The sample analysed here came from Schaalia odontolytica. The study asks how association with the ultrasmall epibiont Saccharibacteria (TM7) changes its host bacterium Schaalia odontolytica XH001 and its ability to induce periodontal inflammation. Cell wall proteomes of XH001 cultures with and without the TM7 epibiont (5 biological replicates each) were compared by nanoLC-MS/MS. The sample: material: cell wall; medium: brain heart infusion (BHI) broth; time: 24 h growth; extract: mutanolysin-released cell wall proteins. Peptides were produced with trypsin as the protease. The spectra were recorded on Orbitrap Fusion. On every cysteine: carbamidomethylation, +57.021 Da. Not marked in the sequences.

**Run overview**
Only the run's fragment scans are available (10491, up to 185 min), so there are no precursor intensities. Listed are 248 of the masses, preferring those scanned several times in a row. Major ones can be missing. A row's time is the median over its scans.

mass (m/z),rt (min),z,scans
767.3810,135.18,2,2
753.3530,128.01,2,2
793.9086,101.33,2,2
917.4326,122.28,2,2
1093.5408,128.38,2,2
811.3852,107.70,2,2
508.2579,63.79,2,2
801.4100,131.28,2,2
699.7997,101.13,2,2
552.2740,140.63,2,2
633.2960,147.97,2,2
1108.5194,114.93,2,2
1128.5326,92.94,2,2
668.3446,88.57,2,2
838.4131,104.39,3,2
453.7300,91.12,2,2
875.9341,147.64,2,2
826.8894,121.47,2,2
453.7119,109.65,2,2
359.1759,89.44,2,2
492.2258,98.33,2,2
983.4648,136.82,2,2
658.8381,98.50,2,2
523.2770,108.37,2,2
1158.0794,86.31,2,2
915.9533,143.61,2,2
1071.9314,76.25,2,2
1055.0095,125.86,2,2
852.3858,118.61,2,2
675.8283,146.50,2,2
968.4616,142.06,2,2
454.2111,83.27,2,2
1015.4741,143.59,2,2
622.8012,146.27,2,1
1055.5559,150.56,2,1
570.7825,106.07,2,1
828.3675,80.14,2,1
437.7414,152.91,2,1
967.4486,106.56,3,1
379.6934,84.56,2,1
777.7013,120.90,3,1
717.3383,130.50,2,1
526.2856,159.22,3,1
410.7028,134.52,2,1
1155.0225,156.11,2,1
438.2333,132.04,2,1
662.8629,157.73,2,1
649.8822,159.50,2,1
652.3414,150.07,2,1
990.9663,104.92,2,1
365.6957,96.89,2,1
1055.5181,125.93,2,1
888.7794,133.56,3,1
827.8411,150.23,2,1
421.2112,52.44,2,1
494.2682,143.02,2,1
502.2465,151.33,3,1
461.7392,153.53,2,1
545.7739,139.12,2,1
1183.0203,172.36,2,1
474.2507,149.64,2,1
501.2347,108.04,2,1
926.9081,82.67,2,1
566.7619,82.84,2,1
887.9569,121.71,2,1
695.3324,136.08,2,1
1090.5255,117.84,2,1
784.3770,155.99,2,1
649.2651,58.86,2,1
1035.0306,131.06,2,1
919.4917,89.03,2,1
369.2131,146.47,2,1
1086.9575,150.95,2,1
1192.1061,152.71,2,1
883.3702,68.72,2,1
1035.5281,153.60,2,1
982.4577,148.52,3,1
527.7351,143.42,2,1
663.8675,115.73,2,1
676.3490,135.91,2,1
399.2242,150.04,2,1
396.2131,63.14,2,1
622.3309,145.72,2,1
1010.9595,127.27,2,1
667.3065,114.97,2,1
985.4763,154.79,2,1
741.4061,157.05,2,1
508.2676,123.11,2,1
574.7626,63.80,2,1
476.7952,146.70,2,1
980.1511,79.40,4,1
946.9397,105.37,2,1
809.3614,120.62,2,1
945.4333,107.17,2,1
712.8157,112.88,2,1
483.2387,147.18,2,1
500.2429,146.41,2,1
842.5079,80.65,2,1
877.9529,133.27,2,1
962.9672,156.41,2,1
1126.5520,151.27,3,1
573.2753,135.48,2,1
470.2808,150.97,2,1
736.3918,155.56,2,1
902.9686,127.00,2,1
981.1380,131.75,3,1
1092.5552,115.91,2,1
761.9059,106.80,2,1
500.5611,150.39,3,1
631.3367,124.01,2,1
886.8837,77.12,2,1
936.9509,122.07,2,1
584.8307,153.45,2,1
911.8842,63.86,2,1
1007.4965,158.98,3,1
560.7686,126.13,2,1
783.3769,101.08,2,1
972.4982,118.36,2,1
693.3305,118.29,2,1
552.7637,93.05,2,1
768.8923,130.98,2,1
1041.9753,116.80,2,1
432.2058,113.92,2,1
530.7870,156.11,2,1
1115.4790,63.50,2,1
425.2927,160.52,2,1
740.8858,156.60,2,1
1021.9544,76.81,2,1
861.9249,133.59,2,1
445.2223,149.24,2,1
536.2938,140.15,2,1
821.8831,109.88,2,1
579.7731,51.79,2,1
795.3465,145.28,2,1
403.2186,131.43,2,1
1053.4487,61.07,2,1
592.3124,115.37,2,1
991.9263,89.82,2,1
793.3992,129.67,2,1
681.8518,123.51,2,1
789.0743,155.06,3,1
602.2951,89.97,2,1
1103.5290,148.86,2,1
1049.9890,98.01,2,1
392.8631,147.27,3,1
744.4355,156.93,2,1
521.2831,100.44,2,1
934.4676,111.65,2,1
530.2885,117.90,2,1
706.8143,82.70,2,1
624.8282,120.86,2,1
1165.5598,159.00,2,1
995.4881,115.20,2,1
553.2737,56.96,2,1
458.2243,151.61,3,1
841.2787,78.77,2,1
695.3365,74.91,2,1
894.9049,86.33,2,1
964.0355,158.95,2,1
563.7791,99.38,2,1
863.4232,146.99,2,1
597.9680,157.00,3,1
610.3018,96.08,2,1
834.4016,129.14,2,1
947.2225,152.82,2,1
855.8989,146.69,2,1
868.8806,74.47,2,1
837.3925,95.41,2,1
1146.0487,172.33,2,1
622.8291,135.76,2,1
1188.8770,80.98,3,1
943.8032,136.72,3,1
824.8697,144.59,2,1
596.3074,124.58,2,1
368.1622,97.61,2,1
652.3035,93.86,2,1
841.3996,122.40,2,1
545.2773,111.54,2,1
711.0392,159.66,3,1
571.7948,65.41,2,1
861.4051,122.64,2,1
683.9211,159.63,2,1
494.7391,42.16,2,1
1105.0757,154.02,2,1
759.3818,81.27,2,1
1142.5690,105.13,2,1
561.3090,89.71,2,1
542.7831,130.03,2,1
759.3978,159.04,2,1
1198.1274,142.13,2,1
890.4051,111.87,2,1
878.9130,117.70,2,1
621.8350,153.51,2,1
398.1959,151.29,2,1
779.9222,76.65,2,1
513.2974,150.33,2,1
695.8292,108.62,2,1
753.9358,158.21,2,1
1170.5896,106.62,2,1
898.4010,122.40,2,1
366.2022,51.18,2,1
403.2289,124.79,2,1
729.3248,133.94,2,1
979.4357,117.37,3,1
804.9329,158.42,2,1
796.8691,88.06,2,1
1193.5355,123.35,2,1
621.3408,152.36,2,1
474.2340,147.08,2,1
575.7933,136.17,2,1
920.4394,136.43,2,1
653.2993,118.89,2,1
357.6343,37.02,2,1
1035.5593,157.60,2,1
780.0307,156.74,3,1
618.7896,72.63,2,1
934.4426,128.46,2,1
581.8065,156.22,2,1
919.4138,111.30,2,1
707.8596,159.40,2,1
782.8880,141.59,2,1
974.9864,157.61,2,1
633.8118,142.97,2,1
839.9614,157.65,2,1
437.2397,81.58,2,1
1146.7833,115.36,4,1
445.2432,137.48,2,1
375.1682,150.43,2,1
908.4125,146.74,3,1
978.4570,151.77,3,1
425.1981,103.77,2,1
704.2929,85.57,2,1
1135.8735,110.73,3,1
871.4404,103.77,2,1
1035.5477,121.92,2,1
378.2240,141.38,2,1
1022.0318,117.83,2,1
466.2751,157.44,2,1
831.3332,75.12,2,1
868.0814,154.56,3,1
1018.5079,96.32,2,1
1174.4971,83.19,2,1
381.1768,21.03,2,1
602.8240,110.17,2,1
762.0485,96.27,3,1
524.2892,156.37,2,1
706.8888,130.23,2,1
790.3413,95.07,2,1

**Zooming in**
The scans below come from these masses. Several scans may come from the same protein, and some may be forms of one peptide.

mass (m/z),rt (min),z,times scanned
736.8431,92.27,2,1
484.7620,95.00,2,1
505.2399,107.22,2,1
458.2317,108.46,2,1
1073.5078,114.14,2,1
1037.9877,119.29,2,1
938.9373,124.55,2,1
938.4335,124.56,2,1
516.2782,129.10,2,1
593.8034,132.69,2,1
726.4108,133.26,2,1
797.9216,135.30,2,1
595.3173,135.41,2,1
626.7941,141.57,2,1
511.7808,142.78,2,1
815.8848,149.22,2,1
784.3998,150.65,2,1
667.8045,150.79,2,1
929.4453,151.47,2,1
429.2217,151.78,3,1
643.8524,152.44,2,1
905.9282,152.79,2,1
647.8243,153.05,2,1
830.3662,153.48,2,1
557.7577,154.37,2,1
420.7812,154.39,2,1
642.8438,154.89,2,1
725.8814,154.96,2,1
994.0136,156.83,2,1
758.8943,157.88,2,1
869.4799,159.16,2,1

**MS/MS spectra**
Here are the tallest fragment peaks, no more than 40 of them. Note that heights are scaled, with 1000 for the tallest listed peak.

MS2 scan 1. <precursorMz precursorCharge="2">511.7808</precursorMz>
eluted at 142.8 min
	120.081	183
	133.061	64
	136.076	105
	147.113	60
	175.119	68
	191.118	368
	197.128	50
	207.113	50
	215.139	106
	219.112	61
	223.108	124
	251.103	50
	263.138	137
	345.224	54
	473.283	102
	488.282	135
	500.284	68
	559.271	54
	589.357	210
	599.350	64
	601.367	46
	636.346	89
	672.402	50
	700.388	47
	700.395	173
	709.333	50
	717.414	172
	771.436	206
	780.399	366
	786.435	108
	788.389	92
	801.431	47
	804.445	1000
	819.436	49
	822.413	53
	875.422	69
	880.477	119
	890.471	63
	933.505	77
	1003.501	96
Sequence: AAYQEVLTK
Certainty: 0.99
Ion assignments: 589.357 (y5), 717.414 (y6), 880.477 (y7), 136.076 (imm Y), 933.505 (y8-H2O), 147.113 (y1), 700.388 (y6-NH3)

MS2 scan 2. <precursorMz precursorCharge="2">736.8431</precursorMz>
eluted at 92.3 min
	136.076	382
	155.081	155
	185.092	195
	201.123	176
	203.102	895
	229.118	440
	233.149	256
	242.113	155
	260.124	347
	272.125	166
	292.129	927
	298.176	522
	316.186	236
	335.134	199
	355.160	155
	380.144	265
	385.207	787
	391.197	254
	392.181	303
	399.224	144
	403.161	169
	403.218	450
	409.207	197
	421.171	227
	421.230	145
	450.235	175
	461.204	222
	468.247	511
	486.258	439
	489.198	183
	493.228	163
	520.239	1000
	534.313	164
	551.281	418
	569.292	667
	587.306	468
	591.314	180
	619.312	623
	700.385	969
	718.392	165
Sequence: ELNEEAEGIEVGPS
Certainty: 0.60
Ion assignments: 203.102 (y2), 260.124 (y3), 185.092 (y2-H2O), 242.113 (y3-H2O)

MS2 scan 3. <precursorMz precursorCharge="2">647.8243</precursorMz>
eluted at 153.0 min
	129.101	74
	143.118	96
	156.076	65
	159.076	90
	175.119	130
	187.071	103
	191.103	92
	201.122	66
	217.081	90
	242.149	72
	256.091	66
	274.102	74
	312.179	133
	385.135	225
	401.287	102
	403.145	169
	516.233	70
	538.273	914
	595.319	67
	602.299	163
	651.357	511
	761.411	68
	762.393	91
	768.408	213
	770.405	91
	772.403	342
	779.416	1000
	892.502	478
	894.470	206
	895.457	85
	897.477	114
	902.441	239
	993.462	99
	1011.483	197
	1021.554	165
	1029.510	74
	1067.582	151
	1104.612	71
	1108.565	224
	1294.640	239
Sequence: DASEIQLPEHR
Certainty: 0.50
Also possible: DASEIQIPEHR [0.50]
Ion assignments, taking the likeliest candidate: 779.416 (y6), 538.273 (y4), 651.357 (y5), 892.502 (y7), 1294.640 (p), 385.135 (b4-H2O), 1108.565 (y9), 403.145 (b4), 1021.554 (y8), 312.179 (y2), 175.119 (y1), 187.071 (b2), 762.393 (y6-NH3), 159.076 (a2), 217.081 (internal-SE), 274.102 (b3), 242.149 (internal-IQ), 516.233 (b5), 761.411 (y6-H2O), 256.091 (b3-H2O)

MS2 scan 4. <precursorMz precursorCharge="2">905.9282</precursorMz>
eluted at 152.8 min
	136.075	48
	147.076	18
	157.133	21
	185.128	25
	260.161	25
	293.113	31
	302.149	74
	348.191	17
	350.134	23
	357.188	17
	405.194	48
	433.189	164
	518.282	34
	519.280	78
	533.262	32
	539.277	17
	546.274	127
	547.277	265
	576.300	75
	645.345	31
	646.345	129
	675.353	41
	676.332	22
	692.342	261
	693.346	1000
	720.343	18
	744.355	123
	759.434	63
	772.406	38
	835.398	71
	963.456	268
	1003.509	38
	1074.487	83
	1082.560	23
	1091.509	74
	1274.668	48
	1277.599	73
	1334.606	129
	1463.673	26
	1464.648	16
Sequence: AIYEGWQGACVGGDSIK
Certainty: 0.99
Ion assignments: 963.456 (y10), 692.342 (a6), 1334.606 (y13), 1074.487 (y11-NH3), 519.280 (y5), 576.300 (y6), 1091.509 (y11), 1277.599 (y12), 835.398 (y8), 136.075 (imm Y), 1463.673 (y14), 185.128 (b2), 350.134 (internal-YEG), 157.133 (a2), 720.343 (b6), 348.191 (b3), 1464.648 (b14)

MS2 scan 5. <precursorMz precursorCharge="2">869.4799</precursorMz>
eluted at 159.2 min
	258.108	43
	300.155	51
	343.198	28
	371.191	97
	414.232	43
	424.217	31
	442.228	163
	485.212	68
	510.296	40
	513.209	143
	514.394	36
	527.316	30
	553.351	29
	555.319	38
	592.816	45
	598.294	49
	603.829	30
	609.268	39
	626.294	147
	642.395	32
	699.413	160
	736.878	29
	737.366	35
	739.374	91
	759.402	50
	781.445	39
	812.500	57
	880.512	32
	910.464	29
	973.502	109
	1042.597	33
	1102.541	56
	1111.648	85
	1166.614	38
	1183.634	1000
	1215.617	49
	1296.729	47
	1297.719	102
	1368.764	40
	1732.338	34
Sequence: AADLALPIENLNLQSR
Certainty: 0.90
Ion assignments: 1183.634 (y10), 442.228 (b5), 973.502 (y8), 371.191 (b4), 300.155 (internal-ADL), 1296.729 (y11), 258.108 (b3), 414.232 (a5), 1166.614 (y10-NH3), 424.217 (b5-H2O), 343.198 (a4)

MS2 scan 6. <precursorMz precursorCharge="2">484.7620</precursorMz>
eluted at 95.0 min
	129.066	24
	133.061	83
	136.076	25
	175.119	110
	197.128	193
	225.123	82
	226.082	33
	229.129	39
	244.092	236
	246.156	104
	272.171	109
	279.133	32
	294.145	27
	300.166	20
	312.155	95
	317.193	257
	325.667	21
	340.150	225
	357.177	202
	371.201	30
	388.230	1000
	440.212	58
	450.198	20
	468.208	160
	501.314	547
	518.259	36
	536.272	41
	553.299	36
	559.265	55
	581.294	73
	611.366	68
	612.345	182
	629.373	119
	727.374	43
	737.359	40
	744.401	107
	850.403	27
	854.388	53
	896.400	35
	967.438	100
Sequence: (pyro)-QIDQIAAAR
Certainty: 0.99
Ion assignments: 388.230 (y4), 501.314 (y5), 317.193 (y3), 244.092 (internal-DQ), 340.150 (b3), 357.177 (internal-IDQ), 197.128 (a2), 612.345 (y6-NH3), 468.208 (b4), 629.373 (y6), 175.119 (y1), 744.401 (y7), 246.156 (y2), 312.155 (a3), 225.123 (b2), 581.294 (b5), 440.212 (a4), 727.374 (y7-NH3), 229.129 (y2-NH3), 553.299 (a5), 371.201 (y4-NH3), 300.166 (y3-NH3), 450.198 (b4-H2O)

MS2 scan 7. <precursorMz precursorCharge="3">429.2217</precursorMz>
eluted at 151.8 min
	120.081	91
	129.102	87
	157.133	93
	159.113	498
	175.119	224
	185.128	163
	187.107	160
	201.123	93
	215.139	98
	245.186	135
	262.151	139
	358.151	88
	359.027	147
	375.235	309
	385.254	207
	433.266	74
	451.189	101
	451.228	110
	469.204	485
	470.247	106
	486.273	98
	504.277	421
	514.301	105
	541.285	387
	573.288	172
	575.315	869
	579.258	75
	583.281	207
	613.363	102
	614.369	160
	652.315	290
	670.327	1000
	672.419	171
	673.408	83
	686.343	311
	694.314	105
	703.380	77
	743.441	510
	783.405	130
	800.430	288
Sequence: QNKDPQAEISR
Certainty: 0.99
Ion assignments: 575.315 (y5), 469.204 (b4-NH3), 504.277 (y4), 686.343 (y6-NH3), 375.235 (y3), 800.430 (y7), 175.119 (y1), 583.281 (b5), 262.151 (y2), 783.405 (y7-NH3), 694.314 (b6-NH3), 201.123 (internal-IS), 703.380 (y6)

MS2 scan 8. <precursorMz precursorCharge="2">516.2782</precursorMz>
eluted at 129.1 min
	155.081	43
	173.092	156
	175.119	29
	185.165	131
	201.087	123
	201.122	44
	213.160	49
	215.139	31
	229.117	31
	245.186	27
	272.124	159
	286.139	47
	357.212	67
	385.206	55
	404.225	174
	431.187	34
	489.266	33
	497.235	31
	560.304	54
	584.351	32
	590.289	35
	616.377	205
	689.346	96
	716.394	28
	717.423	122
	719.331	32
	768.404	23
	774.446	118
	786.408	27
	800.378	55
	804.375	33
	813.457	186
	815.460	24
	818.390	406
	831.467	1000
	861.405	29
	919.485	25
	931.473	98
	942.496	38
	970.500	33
Sequence: AEGGTVIGTAR
Certainty: 0.99
Ion assignments: 831.467 (y9), 616.377 (y6), 813.457 (y9-H2O), 404.225 (y4), 173.092 (a2), 185.165 (internal-VI-CO), 201.087 (b2), 717.423 (y7), 774.446 (y8), 213.160 (internal-VI), 201.122 (internal-TV), 942.496 (y10-H2O), 497.235 (b6-H2O), 175.119 (y1)

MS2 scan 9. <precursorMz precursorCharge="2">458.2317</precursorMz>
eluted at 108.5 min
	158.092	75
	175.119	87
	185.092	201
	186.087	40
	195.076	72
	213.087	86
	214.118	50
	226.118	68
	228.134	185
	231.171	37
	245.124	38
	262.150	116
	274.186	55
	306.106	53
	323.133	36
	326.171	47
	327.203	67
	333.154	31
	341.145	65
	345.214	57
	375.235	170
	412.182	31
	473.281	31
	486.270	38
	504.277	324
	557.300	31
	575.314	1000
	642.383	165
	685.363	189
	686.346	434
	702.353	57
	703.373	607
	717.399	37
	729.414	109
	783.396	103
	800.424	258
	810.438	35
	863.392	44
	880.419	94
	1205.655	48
Relative to scan 7, the neutral mass is about 370.19 Da lighter. Recurring here: that scan's y1, y2, y3, y4, y5, y6 and y7. Shifted by that mass: that scan's b5 to 213.087 (b2 here).
Sequence: DPQAEISR
Certainty: 0.99
Ion assignments: 575.314 (y5), 703.373 (y6), 686.346 (y6-NH3), 504.277 (y4), 800.424 (y7), 185.092 (a2), 685.363 (y6-H2O), 375.235 (y3), 262.150 (y2), 783.396 (y7-NH3), 175.119 (y1), 213.087 (b2), 158.092 (y1-NH3), 195.076 (b2-H2O), 226.118 (internal-PQ), 341.145 (b3), 486.270 (y4-H2O), 245.124 (y2-NH3), 323.133 (b3-H2O), 412.182 (b4), 557.300 (y5-H2O)

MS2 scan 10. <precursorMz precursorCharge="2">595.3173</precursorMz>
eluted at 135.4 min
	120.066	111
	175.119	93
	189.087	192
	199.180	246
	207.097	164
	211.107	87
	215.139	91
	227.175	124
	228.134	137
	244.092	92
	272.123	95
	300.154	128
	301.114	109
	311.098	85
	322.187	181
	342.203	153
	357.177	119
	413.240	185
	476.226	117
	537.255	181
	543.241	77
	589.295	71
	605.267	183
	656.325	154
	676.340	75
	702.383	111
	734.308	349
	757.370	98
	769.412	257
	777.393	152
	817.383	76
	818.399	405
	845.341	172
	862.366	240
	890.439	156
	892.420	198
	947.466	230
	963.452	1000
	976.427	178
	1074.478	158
Sequence: ILDAIDQLTST
Certainty: 0.99
Ion assignments: 963.452 (y9), 769.412 (b7), 199.180 (a2), 189.087 (y2-H2O), 413.240 (b4), 207.097 (y2), 342.203 (b3), 777.393 (y7), 300.154 (internal-LDA), 227.175 (b2), 357.177 (internal-IDQ), 120.066 (y1)

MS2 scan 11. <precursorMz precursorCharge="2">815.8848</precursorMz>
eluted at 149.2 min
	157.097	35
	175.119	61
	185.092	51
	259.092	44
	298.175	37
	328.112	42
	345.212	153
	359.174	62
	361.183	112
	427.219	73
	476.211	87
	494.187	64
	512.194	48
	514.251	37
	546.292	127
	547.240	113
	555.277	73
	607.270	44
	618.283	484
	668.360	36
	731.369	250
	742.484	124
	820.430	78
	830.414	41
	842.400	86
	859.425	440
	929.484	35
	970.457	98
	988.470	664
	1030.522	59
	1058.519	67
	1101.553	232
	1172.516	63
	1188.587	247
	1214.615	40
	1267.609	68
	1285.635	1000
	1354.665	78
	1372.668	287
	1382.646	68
Sequence: EESPSLEQIAADADR
Certainty: 0.99
Ion assignments: 1285.635 (y12), 988.470 (y9), 618.283 (y6), 859.425 (y8), 1372.668 (y13), 731.369 (y7), 1188.587 (y11), 1101.553 (y10), 361.183 (y3), 970.457 (y9-H2O), 476.211 (y4), 842.400 (y8-NH3), 1354.665 (y13-H2O), 555.277 (internal-PSLEQ), 427.219 (internal-PSLE), 175.119 (y1), 185.092 (internal-SP), 512.194 (b5-H2O), 259.092 (b2), 328.112 (b3-H2O), 298.175 (internal-PSL), 668.360 (internal-PSLEQI), 157.097 (internal-SP-CO)

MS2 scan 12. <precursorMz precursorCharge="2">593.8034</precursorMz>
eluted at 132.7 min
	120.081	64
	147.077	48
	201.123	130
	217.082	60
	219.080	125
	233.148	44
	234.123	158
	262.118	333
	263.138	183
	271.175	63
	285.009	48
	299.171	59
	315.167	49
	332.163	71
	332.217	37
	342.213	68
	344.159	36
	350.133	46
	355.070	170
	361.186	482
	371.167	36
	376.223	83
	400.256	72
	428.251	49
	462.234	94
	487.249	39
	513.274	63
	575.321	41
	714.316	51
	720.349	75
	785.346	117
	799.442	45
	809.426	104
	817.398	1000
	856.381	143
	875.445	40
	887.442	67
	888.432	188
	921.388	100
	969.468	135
Sequence: AGGLAPGMNTAAR
Certainty: 0.75
Ion assignments: 817.398 (y8), 888.432 (y9), 720.349 (y7), 332.163 (y6^2), 271.175 (a4), 299.171 (b4)

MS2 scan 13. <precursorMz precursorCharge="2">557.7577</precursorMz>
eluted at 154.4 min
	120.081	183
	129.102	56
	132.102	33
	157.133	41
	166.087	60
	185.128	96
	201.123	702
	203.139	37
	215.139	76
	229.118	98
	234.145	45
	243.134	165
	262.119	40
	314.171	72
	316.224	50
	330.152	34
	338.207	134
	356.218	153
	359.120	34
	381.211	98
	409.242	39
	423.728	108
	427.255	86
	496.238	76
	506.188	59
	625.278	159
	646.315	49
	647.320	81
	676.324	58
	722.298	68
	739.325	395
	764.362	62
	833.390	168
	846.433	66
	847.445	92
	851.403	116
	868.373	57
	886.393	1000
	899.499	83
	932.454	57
Sequence: DIFNEDFSK
Certainty: 0.99
Ion assignments: 886.393 (y7), 201.123 (a2), 739.325 (y6), 120.081 (imm F), 625.278 (y5), 229.118 (b2), 381.211 (y3), 496.238 (y4), 722.298 (y6-NH3), 506.188 (internal-FNED), 868.373 (y7-H2O), 129.102 (y1-H2O), 234.145 (y2), 262.119 (internal-FN), 359.120 (internal-NED)

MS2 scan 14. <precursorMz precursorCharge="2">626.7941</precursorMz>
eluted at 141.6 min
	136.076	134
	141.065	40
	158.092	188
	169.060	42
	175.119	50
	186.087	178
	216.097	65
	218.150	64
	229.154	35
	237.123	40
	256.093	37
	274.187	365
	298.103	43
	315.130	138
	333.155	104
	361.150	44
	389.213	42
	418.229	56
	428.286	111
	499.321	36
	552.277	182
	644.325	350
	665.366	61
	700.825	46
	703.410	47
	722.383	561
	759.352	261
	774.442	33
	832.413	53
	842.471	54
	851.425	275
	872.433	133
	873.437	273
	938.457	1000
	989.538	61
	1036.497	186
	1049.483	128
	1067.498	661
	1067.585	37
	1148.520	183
Sequence: NAESEGIYDVR
Certainty: 0.99
Ion assignments: 938.457 (y8), 1067.498 (y9), 722.383 (y6), 274.187 (y2), 851.425 (y7), 158.092 (a2), 552.277 (y4), 186.087 (b2), 315.130 (b3), 136.076 (imm Y), 1049.483 (y9-H2O), 665.366 (y5), 175.119 (y1), 298.103 (b3-NH3), 389.213 (y3), 169.060 (b2-NH3)

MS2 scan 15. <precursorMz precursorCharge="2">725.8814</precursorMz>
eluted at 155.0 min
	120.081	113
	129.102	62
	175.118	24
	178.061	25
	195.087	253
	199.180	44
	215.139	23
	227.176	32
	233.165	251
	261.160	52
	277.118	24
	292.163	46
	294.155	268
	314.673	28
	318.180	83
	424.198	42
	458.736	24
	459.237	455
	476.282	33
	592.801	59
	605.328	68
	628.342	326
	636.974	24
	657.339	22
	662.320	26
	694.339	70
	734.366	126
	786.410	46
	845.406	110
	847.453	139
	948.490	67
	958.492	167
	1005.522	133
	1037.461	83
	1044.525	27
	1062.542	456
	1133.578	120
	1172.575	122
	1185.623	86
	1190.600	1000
Sequence: FIGAGGTLEETVTR
Certainty: 0.99
Ion assignments: 1190.600 (y12), 1062.542 (y10), 233.165 (a2), 847.453 (y7), 1005.522 (y9), 734.366 (y6), 1133.578 (y11), 120.081 (imm F), 318.180 (b3), 605.328 (y5), 948.490 (y8), 261.160 (b2), 476.282 (y4), 1044.525 (y10-H2O), 175.118 (y1), 215.139 (internal-TL)

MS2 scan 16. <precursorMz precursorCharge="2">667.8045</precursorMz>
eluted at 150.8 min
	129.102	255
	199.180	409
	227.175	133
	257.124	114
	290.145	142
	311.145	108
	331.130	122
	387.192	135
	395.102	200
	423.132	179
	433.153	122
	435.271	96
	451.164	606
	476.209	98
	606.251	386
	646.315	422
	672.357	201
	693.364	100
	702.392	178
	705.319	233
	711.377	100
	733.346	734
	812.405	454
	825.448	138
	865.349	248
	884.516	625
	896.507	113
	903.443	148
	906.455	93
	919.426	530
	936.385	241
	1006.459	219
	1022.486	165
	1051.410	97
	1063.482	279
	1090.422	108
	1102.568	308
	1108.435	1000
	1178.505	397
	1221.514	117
Sequence: GVDGSWSGLADDR
Certainty: 0.99
Ion assignments: 733.346 (y7), 919.426 (y8), 646.315 (y6), 1178.505 (y11), 1063.482 (y10), 129.102 (a2), 1006.459 (y9), 290.145 (y2), 476.209 (y4)

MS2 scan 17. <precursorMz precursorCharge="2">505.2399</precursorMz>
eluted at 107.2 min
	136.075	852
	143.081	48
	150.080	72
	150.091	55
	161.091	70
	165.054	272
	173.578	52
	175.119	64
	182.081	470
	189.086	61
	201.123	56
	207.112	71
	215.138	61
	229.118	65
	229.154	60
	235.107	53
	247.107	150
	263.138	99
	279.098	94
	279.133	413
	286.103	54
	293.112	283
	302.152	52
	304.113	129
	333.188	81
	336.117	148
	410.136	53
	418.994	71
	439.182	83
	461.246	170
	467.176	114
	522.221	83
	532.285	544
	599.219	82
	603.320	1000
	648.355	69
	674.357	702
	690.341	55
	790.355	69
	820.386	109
Sequence: GDYAAAQASR
Certainty: 0.99
Ion assignments: 603.320 (y6), 136.075 (imm Y), 674.357 (y7), 532.285 (y5), 461.246 (y4), 336.117 (b3), 820.386 (y8-NH3), 279.098 (internal-DY), 333.188 (y3), 207.112 (internal-YA-CO), 175.119 (y1), 235.107 (internal-YA), 143.081 (internal-AA)

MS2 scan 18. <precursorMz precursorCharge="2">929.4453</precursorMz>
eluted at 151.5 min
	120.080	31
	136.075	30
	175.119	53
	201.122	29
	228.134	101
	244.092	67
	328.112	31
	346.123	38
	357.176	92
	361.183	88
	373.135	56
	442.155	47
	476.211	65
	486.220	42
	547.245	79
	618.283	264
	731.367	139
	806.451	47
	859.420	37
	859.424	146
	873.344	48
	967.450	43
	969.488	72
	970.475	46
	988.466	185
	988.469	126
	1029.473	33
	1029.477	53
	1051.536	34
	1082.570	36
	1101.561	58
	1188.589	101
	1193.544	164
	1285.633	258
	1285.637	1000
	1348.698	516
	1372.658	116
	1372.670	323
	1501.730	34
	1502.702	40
Compared with scan 11, this peptide measures about 227.12 Da heavier. Shared peaks include scan 11's y6, y7, y8, y9, y10, y11, y12 and y13. Moved by the same mass: that scan's b2 to 486.220 (b4 here).
Sequence: INEESPSLEQIAADADR
Certainty: 0.99
Ion assignments: 1285.637 (y12), 1372.670 (y13), 618.283 (y6), 859.424 (y8), 731.367 (y7), 988.469 (y9), 228.134 (b2), 1188.589 (y11), 357.176 (b3), 361.183 (y3), 547.245 (y5), 244.092 (internal-NE), 476.211 (y4), 1101.561 (y10), 373.135 (internal-NEE), 175.119 (y1), 486.220 (b4), 346.123 (internal-EES), 328.112 (internal-EES-H2O), 201.122 (internal-SL)

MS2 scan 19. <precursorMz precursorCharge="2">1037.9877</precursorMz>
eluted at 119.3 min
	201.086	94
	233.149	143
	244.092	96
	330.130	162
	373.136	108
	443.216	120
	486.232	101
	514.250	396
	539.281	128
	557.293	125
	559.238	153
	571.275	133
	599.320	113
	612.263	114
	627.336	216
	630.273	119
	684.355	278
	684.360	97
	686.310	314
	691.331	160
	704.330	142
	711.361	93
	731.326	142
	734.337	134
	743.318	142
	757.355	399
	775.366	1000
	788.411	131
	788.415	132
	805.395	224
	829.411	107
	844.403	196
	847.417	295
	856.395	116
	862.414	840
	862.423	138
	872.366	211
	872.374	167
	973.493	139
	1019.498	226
Sequence: ELNEEAEGIEVGPSTTDATL
Certainty: 0.85
Ion assignments: 862.414 (y9), 686.310 (b6), 805.395 (y8), 872.366 (b8), 844.403 (y9-H2O), 330.130 (internal-EEA), 233.149 (y2), 373.136 (internal-NEE)

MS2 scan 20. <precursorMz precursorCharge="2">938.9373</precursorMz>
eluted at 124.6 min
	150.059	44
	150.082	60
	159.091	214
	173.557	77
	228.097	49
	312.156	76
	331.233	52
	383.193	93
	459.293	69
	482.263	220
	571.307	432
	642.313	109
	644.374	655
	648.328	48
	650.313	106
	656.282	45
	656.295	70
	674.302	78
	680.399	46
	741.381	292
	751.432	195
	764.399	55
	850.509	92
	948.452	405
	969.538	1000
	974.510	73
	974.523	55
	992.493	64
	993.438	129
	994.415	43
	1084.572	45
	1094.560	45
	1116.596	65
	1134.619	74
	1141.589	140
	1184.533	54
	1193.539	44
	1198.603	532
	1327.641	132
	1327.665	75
Sequence: SSASSEEGGDPADQVQALK picked at isotope +1
Certainty: 0.90
Ion assignments: 969.538 (y9), 1198.603 (y12), 571.307 (y11^2), 1141.589 (y11), 1327.641 (y13), 459.293 (y4), 331.233 (y3), 228.097 (b3-H2O), 1084.572 (y10)

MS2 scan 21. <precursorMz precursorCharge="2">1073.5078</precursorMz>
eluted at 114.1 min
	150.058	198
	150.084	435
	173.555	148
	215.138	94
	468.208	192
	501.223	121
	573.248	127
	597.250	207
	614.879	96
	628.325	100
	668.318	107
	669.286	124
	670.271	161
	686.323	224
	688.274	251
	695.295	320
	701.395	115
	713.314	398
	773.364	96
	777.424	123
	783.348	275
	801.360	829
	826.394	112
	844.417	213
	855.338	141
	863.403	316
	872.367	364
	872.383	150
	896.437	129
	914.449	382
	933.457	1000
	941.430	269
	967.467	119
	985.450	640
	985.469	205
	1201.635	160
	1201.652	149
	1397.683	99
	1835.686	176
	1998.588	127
Sequence: ELNEEAEGIEVGPSTTDATLA
Certainty: 0.60
Ion assignments: 933.457 (y10), 985.450 (b9), 872.367 (b8), 597.250 (b5-H2O), 468.208 (b4-H2O), 855.338 (b8-NH3), 573.248 (internal-PSTTDA), 215.138 (a2)

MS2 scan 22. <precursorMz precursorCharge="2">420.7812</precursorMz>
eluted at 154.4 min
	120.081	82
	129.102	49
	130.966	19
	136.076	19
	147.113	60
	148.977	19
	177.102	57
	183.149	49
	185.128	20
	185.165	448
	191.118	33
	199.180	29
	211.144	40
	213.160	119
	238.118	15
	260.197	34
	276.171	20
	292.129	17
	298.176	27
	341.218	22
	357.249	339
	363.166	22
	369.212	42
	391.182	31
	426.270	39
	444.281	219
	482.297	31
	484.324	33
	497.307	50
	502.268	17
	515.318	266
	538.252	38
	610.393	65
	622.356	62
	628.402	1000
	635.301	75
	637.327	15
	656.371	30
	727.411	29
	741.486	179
Sequence: VIIASPIK
Certainty: 0.99
Ion assignments: 628.402 (y6), 185.165 (a2), 357.249 (y3), 515.318 (y5), 444.281 (y4), 741.486 (y7), 213.160 (b2), 610.393 (y6-H2O), 147.113 (y1), 497.307 (y5-H2O), 129.102 (y1-H2O), 183.149 (internal-PI-CO), 369.212 (internal-IASP), 211.144 (internal-PI), 426.270 (y4-H2O), 260.197 (y2), 298.176 (internal-SPI), 185.128 (internal-IA)

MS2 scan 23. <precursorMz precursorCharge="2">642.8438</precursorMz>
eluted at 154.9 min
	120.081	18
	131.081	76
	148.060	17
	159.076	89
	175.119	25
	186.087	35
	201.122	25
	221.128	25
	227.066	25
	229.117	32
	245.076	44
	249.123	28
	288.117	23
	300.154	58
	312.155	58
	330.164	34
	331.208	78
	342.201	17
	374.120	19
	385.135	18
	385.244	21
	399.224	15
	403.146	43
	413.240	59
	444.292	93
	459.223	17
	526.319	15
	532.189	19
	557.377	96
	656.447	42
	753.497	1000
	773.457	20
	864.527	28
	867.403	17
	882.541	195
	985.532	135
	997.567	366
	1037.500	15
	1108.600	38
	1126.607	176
Sequence: SAEDEPVILGVR
Certainty: 0.99
Ion assignments: 753.497 (y7), 997.567 (y9), 882.541 (y8), 1126.607 (y10), 557.377 (y5), 444.292 (y4), 159.076 (b2), 331.208 (y3), 131.081 (a2), 245.076 (internal-ED), 403.146 (b4), 656.447 (y6), 1108.600 (y10-H2O), 864.527 (y8-H2O), 227.066 (internal-ED-H2O), 175.119 (y1), 288.117 (b3), 374.120 (internal-EDE), 532.189 (b5), 385.135 (b4-H2O)

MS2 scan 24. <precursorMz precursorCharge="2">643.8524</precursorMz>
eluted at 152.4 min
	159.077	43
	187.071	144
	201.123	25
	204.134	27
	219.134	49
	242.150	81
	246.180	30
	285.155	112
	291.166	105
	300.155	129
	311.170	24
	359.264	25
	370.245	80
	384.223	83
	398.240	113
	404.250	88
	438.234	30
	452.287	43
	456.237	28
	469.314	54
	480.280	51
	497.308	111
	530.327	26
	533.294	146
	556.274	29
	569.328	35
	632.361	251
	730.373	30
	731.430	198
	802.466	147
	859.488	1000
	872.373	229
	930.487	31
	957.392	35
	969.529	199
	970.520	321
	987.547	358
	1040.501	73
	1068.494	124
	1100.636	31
Sequence: DALQGAVVEISGK
Certainty: 0.99
Ion assignments: 859.488 (y9), 987.547 (y10), 970.520 (y10-NH3), 632.361 (y6), 969.529 (y10-H2O), 731.430 (y7), 802.466 (y8), 533.294 (y5), 187.071 (b2), 300.155 (b3), 291.166 (y3), 404.250 (y4), 242.150 (internal-LQ), 159.077 (a2), 1100.636 (y11), 556.274 (b6), 204.134 (y2), 201.123 (internal-IS)

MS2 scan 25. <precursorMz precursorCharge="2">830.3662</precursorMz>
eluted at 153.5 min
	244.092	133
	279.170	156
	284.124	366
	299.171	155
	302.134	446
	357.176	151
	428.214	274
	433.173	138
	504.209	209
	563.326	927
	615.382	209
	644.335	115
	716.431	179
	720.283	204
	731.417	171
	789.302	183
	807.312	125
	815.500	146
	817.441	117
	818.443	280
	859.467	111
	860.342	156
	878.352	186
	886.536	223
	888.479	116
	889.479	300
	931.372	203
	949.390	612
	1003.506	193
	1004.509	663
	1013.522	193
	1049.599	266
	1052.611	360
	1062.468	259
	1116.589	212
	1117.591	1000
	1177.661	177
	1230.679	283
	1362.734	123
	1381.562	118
Sequence: DSVMPSFGDSESAAIF
Certainty: 0.60
Ion assignments: 302.134 (b3), 284.124 (b3-H2O), 279.170 (y2), 433.173 (b4), 1381.562 (b14)

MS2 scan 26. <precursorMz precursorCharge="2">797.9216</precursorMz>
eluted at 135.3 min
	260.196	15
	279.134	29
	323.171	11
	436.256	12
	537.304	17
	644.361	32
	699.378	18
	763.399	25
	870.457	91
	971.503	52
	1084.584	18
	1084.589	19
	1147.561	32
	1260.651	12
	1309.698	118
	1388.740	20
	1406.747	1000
Sequence: STPPQLTPEPTGEIK
Certainty: 0.99
Ion assignments: 1406.747 (y13), 1309.698 (y12), 870.457 (y8), 971.503 (y9), 644.361 (y6), 1388.740 (y13-H2O), 1084.589 (y10), 537.304 (internal-PPQLT), 260.196 (y2), 436.256 (internal-PPQL), 323.171 (internal-PPQ)

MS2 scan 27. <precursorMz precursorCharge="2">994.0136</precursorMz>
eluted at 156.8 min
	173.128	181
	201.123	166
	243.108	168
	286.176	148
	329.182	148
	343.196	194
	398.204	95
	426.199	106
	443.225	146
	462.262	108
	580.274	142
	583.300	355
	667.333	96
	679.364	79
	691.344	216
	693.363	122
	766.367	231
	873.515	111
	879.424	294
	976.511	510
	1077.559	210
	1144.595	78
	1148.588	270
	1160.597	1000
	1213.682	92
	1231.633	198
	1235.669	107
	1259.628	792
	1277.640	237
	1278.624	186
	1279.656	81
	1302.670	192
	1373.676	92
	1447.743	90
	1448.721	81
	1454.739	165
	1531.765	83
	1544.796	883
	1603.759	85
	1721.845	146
Sequence: SLQNPGIEATPIHIDDPVA
Certainty: 0.99
Ion assignments: 1544.796 (y15), 1259.628 (y12-H2O), 976.511 (y9), 1148.588 (y11), 1277.640 (y12), 766.367 (y7), 691.344 (internal-PIHIDD), 1077.559 (y10), 173.128 (a2), 243.108 (internal-QN), 201.123 (b2), 329.182 (b3), 286.176 (y3), 443.225 (b4), 580.274 (b6-NH3), 693.363 (b7-NH3), 426.199 (b4-NH3), 1447.743 (y14)

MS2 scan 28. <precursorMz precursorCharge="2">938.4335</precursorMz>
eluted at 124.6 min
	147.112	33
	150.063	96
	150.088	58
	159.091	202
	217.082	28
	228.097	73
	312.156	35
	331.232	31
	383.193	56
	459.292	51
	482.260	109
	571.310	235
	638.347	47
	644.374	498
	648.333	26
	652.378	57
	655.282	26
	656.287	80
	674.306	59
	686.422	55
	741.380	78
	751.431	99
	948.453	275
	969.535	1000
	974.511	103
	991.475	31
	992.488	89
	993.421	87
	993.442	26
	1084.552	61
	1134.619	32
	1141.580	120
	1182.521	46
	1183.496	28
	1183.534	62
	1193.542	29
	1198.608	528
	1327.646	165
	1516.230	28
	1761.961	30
Sequence: SSASSEEGGDPADQVQALK
Certainty: 0.99
Ion assignments: 969.535 (y9), 1198.608 (y12), 1327.646 (y13), 1141.580 (y11), 228.097 (b3-H2O), 1084.552 (y10), 686.422 (y6), 459.292 (y4), 147.112 (y1), 331.232 (y3), 217.082 (internal-SE)

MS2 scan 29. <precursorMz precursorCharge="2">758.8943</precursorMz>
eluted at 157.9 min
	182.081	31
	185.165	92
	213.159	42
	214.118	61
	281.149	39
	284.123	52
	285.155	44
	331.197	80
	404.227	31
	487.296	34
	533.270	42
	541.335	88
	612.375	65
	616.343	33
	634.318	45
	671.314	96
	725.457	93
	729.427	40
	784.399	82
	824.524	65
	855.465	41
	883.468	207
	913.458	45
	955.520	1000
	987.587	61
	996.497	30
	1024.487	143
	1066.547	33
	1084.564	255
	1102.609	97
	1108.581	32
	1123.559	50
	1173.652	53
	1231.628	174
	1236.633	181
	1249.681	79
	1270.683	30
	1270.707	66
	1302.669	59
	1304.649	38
Sequence: LVTEGFHVPAGQVY
Certainty: 0.90
Ion assignments: 883.468 (b8), 1236.633 (b12), 185.165 (a2), 784.399 (b7), 634.318 (y6), 285.155 (internal-GQV), 213.159 (b2), 281.149 (y2), 1108.581 (b11), 182.081 (y1)
Likely co-fragmented peptide: MDPADYVLAPLPSK/2 at m/z 758.89, with 331.197 (y3), 541.335 (y5), 612.375 (y6), 725.457 (y7), 824.524 (y8), 987.587 (y9), 1102.609 (y10), 1173.652 (y11), 1270.707 (y12)

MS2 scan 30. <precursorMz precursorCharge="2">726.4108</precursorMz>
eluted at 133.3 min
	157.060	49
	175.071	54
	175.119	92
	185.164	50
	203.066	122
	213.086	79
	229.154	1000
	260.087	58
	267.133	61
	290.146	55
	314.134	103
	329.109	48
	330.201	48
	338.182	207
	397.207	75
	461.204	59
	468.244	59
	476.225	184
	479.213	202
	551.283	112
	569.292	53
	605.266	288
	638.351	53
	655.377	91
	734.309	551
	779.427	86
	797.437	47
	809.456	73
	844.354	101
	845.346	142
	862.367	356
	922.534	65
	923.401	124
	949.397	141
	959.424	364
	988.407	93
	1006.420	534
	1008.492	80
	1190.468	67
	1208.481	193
Sequence: IVSLQNPGIEATPI
Certainty: 0.90
Ion assignments: 229.154 (y2), 655.377 (b6), 779.427 (y8-H2O), 397.207 (internal-PGIE), 809.456 (b8), 922.534 (b9), 468.244 (internal-PGIEA), 638.351 (b6-NH3), 569.292 (internal-PGIEAT), 185.164 (a2), 330.201 (y3), 797.437 (y8)

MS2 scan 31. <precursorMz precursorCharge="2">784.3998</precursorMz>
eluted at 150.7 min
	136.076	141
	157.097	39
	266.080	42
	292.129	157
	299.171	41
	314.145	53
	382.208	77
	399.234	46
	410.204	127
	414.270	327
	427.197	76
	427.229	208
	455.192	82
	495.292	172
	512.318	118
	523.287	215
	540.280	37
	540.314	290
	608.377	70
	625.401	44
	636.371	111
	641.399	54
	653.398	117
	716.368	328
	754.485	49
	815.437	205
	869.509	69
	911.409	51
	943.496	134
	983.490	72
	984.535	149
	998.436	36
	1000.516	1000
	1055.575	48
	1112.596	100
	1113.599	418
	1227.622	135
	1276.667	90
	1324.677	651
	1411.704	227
Sequence: GAYYIGQVGNAVEAR
Certainty: 0.90
Ion assignments: 1000.516 (y10), 1113.599 (y11), 716.368 (y7), 815.437 (y8), 292.129 (b3), 136.076 (imm Y), 943.496 (y9), 1276.667 (y12), 455.192 (b4), 427.197 (a4), 983.490 (y10-NH3), 299.171 (internal-IGQ), 157.097 (internal-VG)

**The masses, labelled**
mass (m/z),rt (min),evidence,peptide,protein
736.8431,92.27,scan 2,ELNEEAEGIEVGPS (uncertain),"rpoA, if the peptide is right"
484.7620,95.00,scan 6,(pyro)-QIDQIAAAR,rplI
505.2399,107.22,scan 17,GDYAAAQASR,6-phosphofructokinase (A0A0V8RXX3)
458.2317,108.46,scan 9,DPQAEISR,rpoA
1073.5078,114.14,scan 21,ELNEEAEGIEVGPSTTDATLA (uncertain),"rpoA, if the peptide is right"
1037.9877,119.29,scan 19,ELNEEAEGIEVGPSTTDATL,rpoA
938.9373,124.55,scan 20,SSASSEEGGDPADQVQALK picked at isotope +1,Ribonuclease E (A0A857A9X4)
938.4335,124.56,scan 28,SSASSEEGGDPADQVQALK,Ribonuclease E (A0A857A9X4)
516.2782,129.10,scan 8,AEGGTVIGTAR,6-phosphofructokinase (A0A0V8RXX3)
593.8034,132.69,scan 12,AGGLAPGMNTAAR (uncertain),"6-phosphofructokinase (A0A0V8RXX3), if the peptide is right"
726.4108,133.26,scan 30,IVSLQNPGIEATPI,6-phosphofructokinase (A0A0V8RXX3)
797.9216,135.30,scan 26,STPPQLTPEPTGEIK,6-phosphofructokinase (A0A0V8RXX3)
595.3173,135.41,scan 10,ILDAIDQLTST,6-phosphofructokinase (A0A0V8RXX3)
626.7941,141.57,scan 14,NAESEGIYDVR,6-phosphofructokinase (A0A0V8RXX3)
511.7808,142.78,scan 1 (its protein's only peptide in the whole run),AAYQEVLTK,msrA (rests on one peptide)
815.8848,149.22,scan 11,EESPSLEQIAADADR,6-phosphofructokinase (A0A0V8RXX3)
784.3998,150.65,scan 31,GAYYIGQVGNAVEAR,6-phosphofructokinase (A0A0V8RXX3)
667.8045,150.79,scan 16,GVDGSWSGLADDR,6-phosphofructokinase (A0A0V8RXX3)
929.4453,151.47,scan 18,INEESPSLEQIAADADR,6-phosphofructokinase (A0A0V8RXX3)
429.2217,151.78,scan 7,QNKDPQAEISR,rpoA
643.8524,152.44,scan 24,DALQGAVVEISGK,rplI
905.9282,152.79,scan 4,AIYEGWQGACVGGDSIK,6-phosphofructokinase (A0A0V8RXX3)
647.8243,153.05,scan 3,DASEIQLPEHR (I or L uncertain),Ribonuclease E (A0A857A9X4)
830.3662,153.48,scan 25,DSVMPSFGDSESAAIF (uncertain),"rpoA, if the peptide is right"
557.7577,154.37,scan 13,DIFNEDFSK,Ribonuclease E (A0A857A9X4)
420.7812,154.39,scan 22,VIIASPIK,rplI
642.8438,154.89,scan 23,SAEDEPVILGVR,6-phosphofructokinase (A0A0V8RXX3)
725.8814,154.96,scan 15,FIGAGGTLEETVTR,Ribonuclease E (A0A857A9X4)
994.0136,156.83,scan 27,SLQNPGIEATPIHIDDPVA,6-phosphofructokinase (A0A0V8RXX3)
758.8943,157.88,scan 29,LVTEGFHVPAGQVY,nuoD
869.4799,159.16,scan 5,AADLALPIENLNLQSR,rpoA

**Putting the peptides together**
- Scans 3, 13, 15, 20 and 28: 4 peptides of Ribonuclease E (FOC40_05100, A0A857A9X4). These scans cover residues 164-182, 434-442, 522-535 and 782-792 of its 936 residues.
- Scans 4, 8, 10, 11, 14, 16, 17, 18, 23, 26, 27, 30 and 31: 13 peptides of 6-phosphofructokinase (APY09_00575, A0A0V8RXX3). These scans cover residues 38-54, 66-76, 173-183, 316-327, 353-362, 377-391, 425-437, 585-601, 635-645, 687-701 and 731-751 of its 751 residues. Scan 12 may belong here too.
- Scans 5, 7, 9 and 19: 4 peptides of DNA-directed RNA polymerase subunit alpha (rpoA, A0A2I1I1N7). These scans cover residues 151-161 and 224-259 of its 331 residues. Scans 2, 21 and 25 may belong here too.
- Scans 6, 22 and 24: 3 peptides of Large ribosomal subunit protein bL9 (rplI, A0A0V8RZ27). These scans cover residues 49-57, 73-85 and 118-125 of its 152 residues.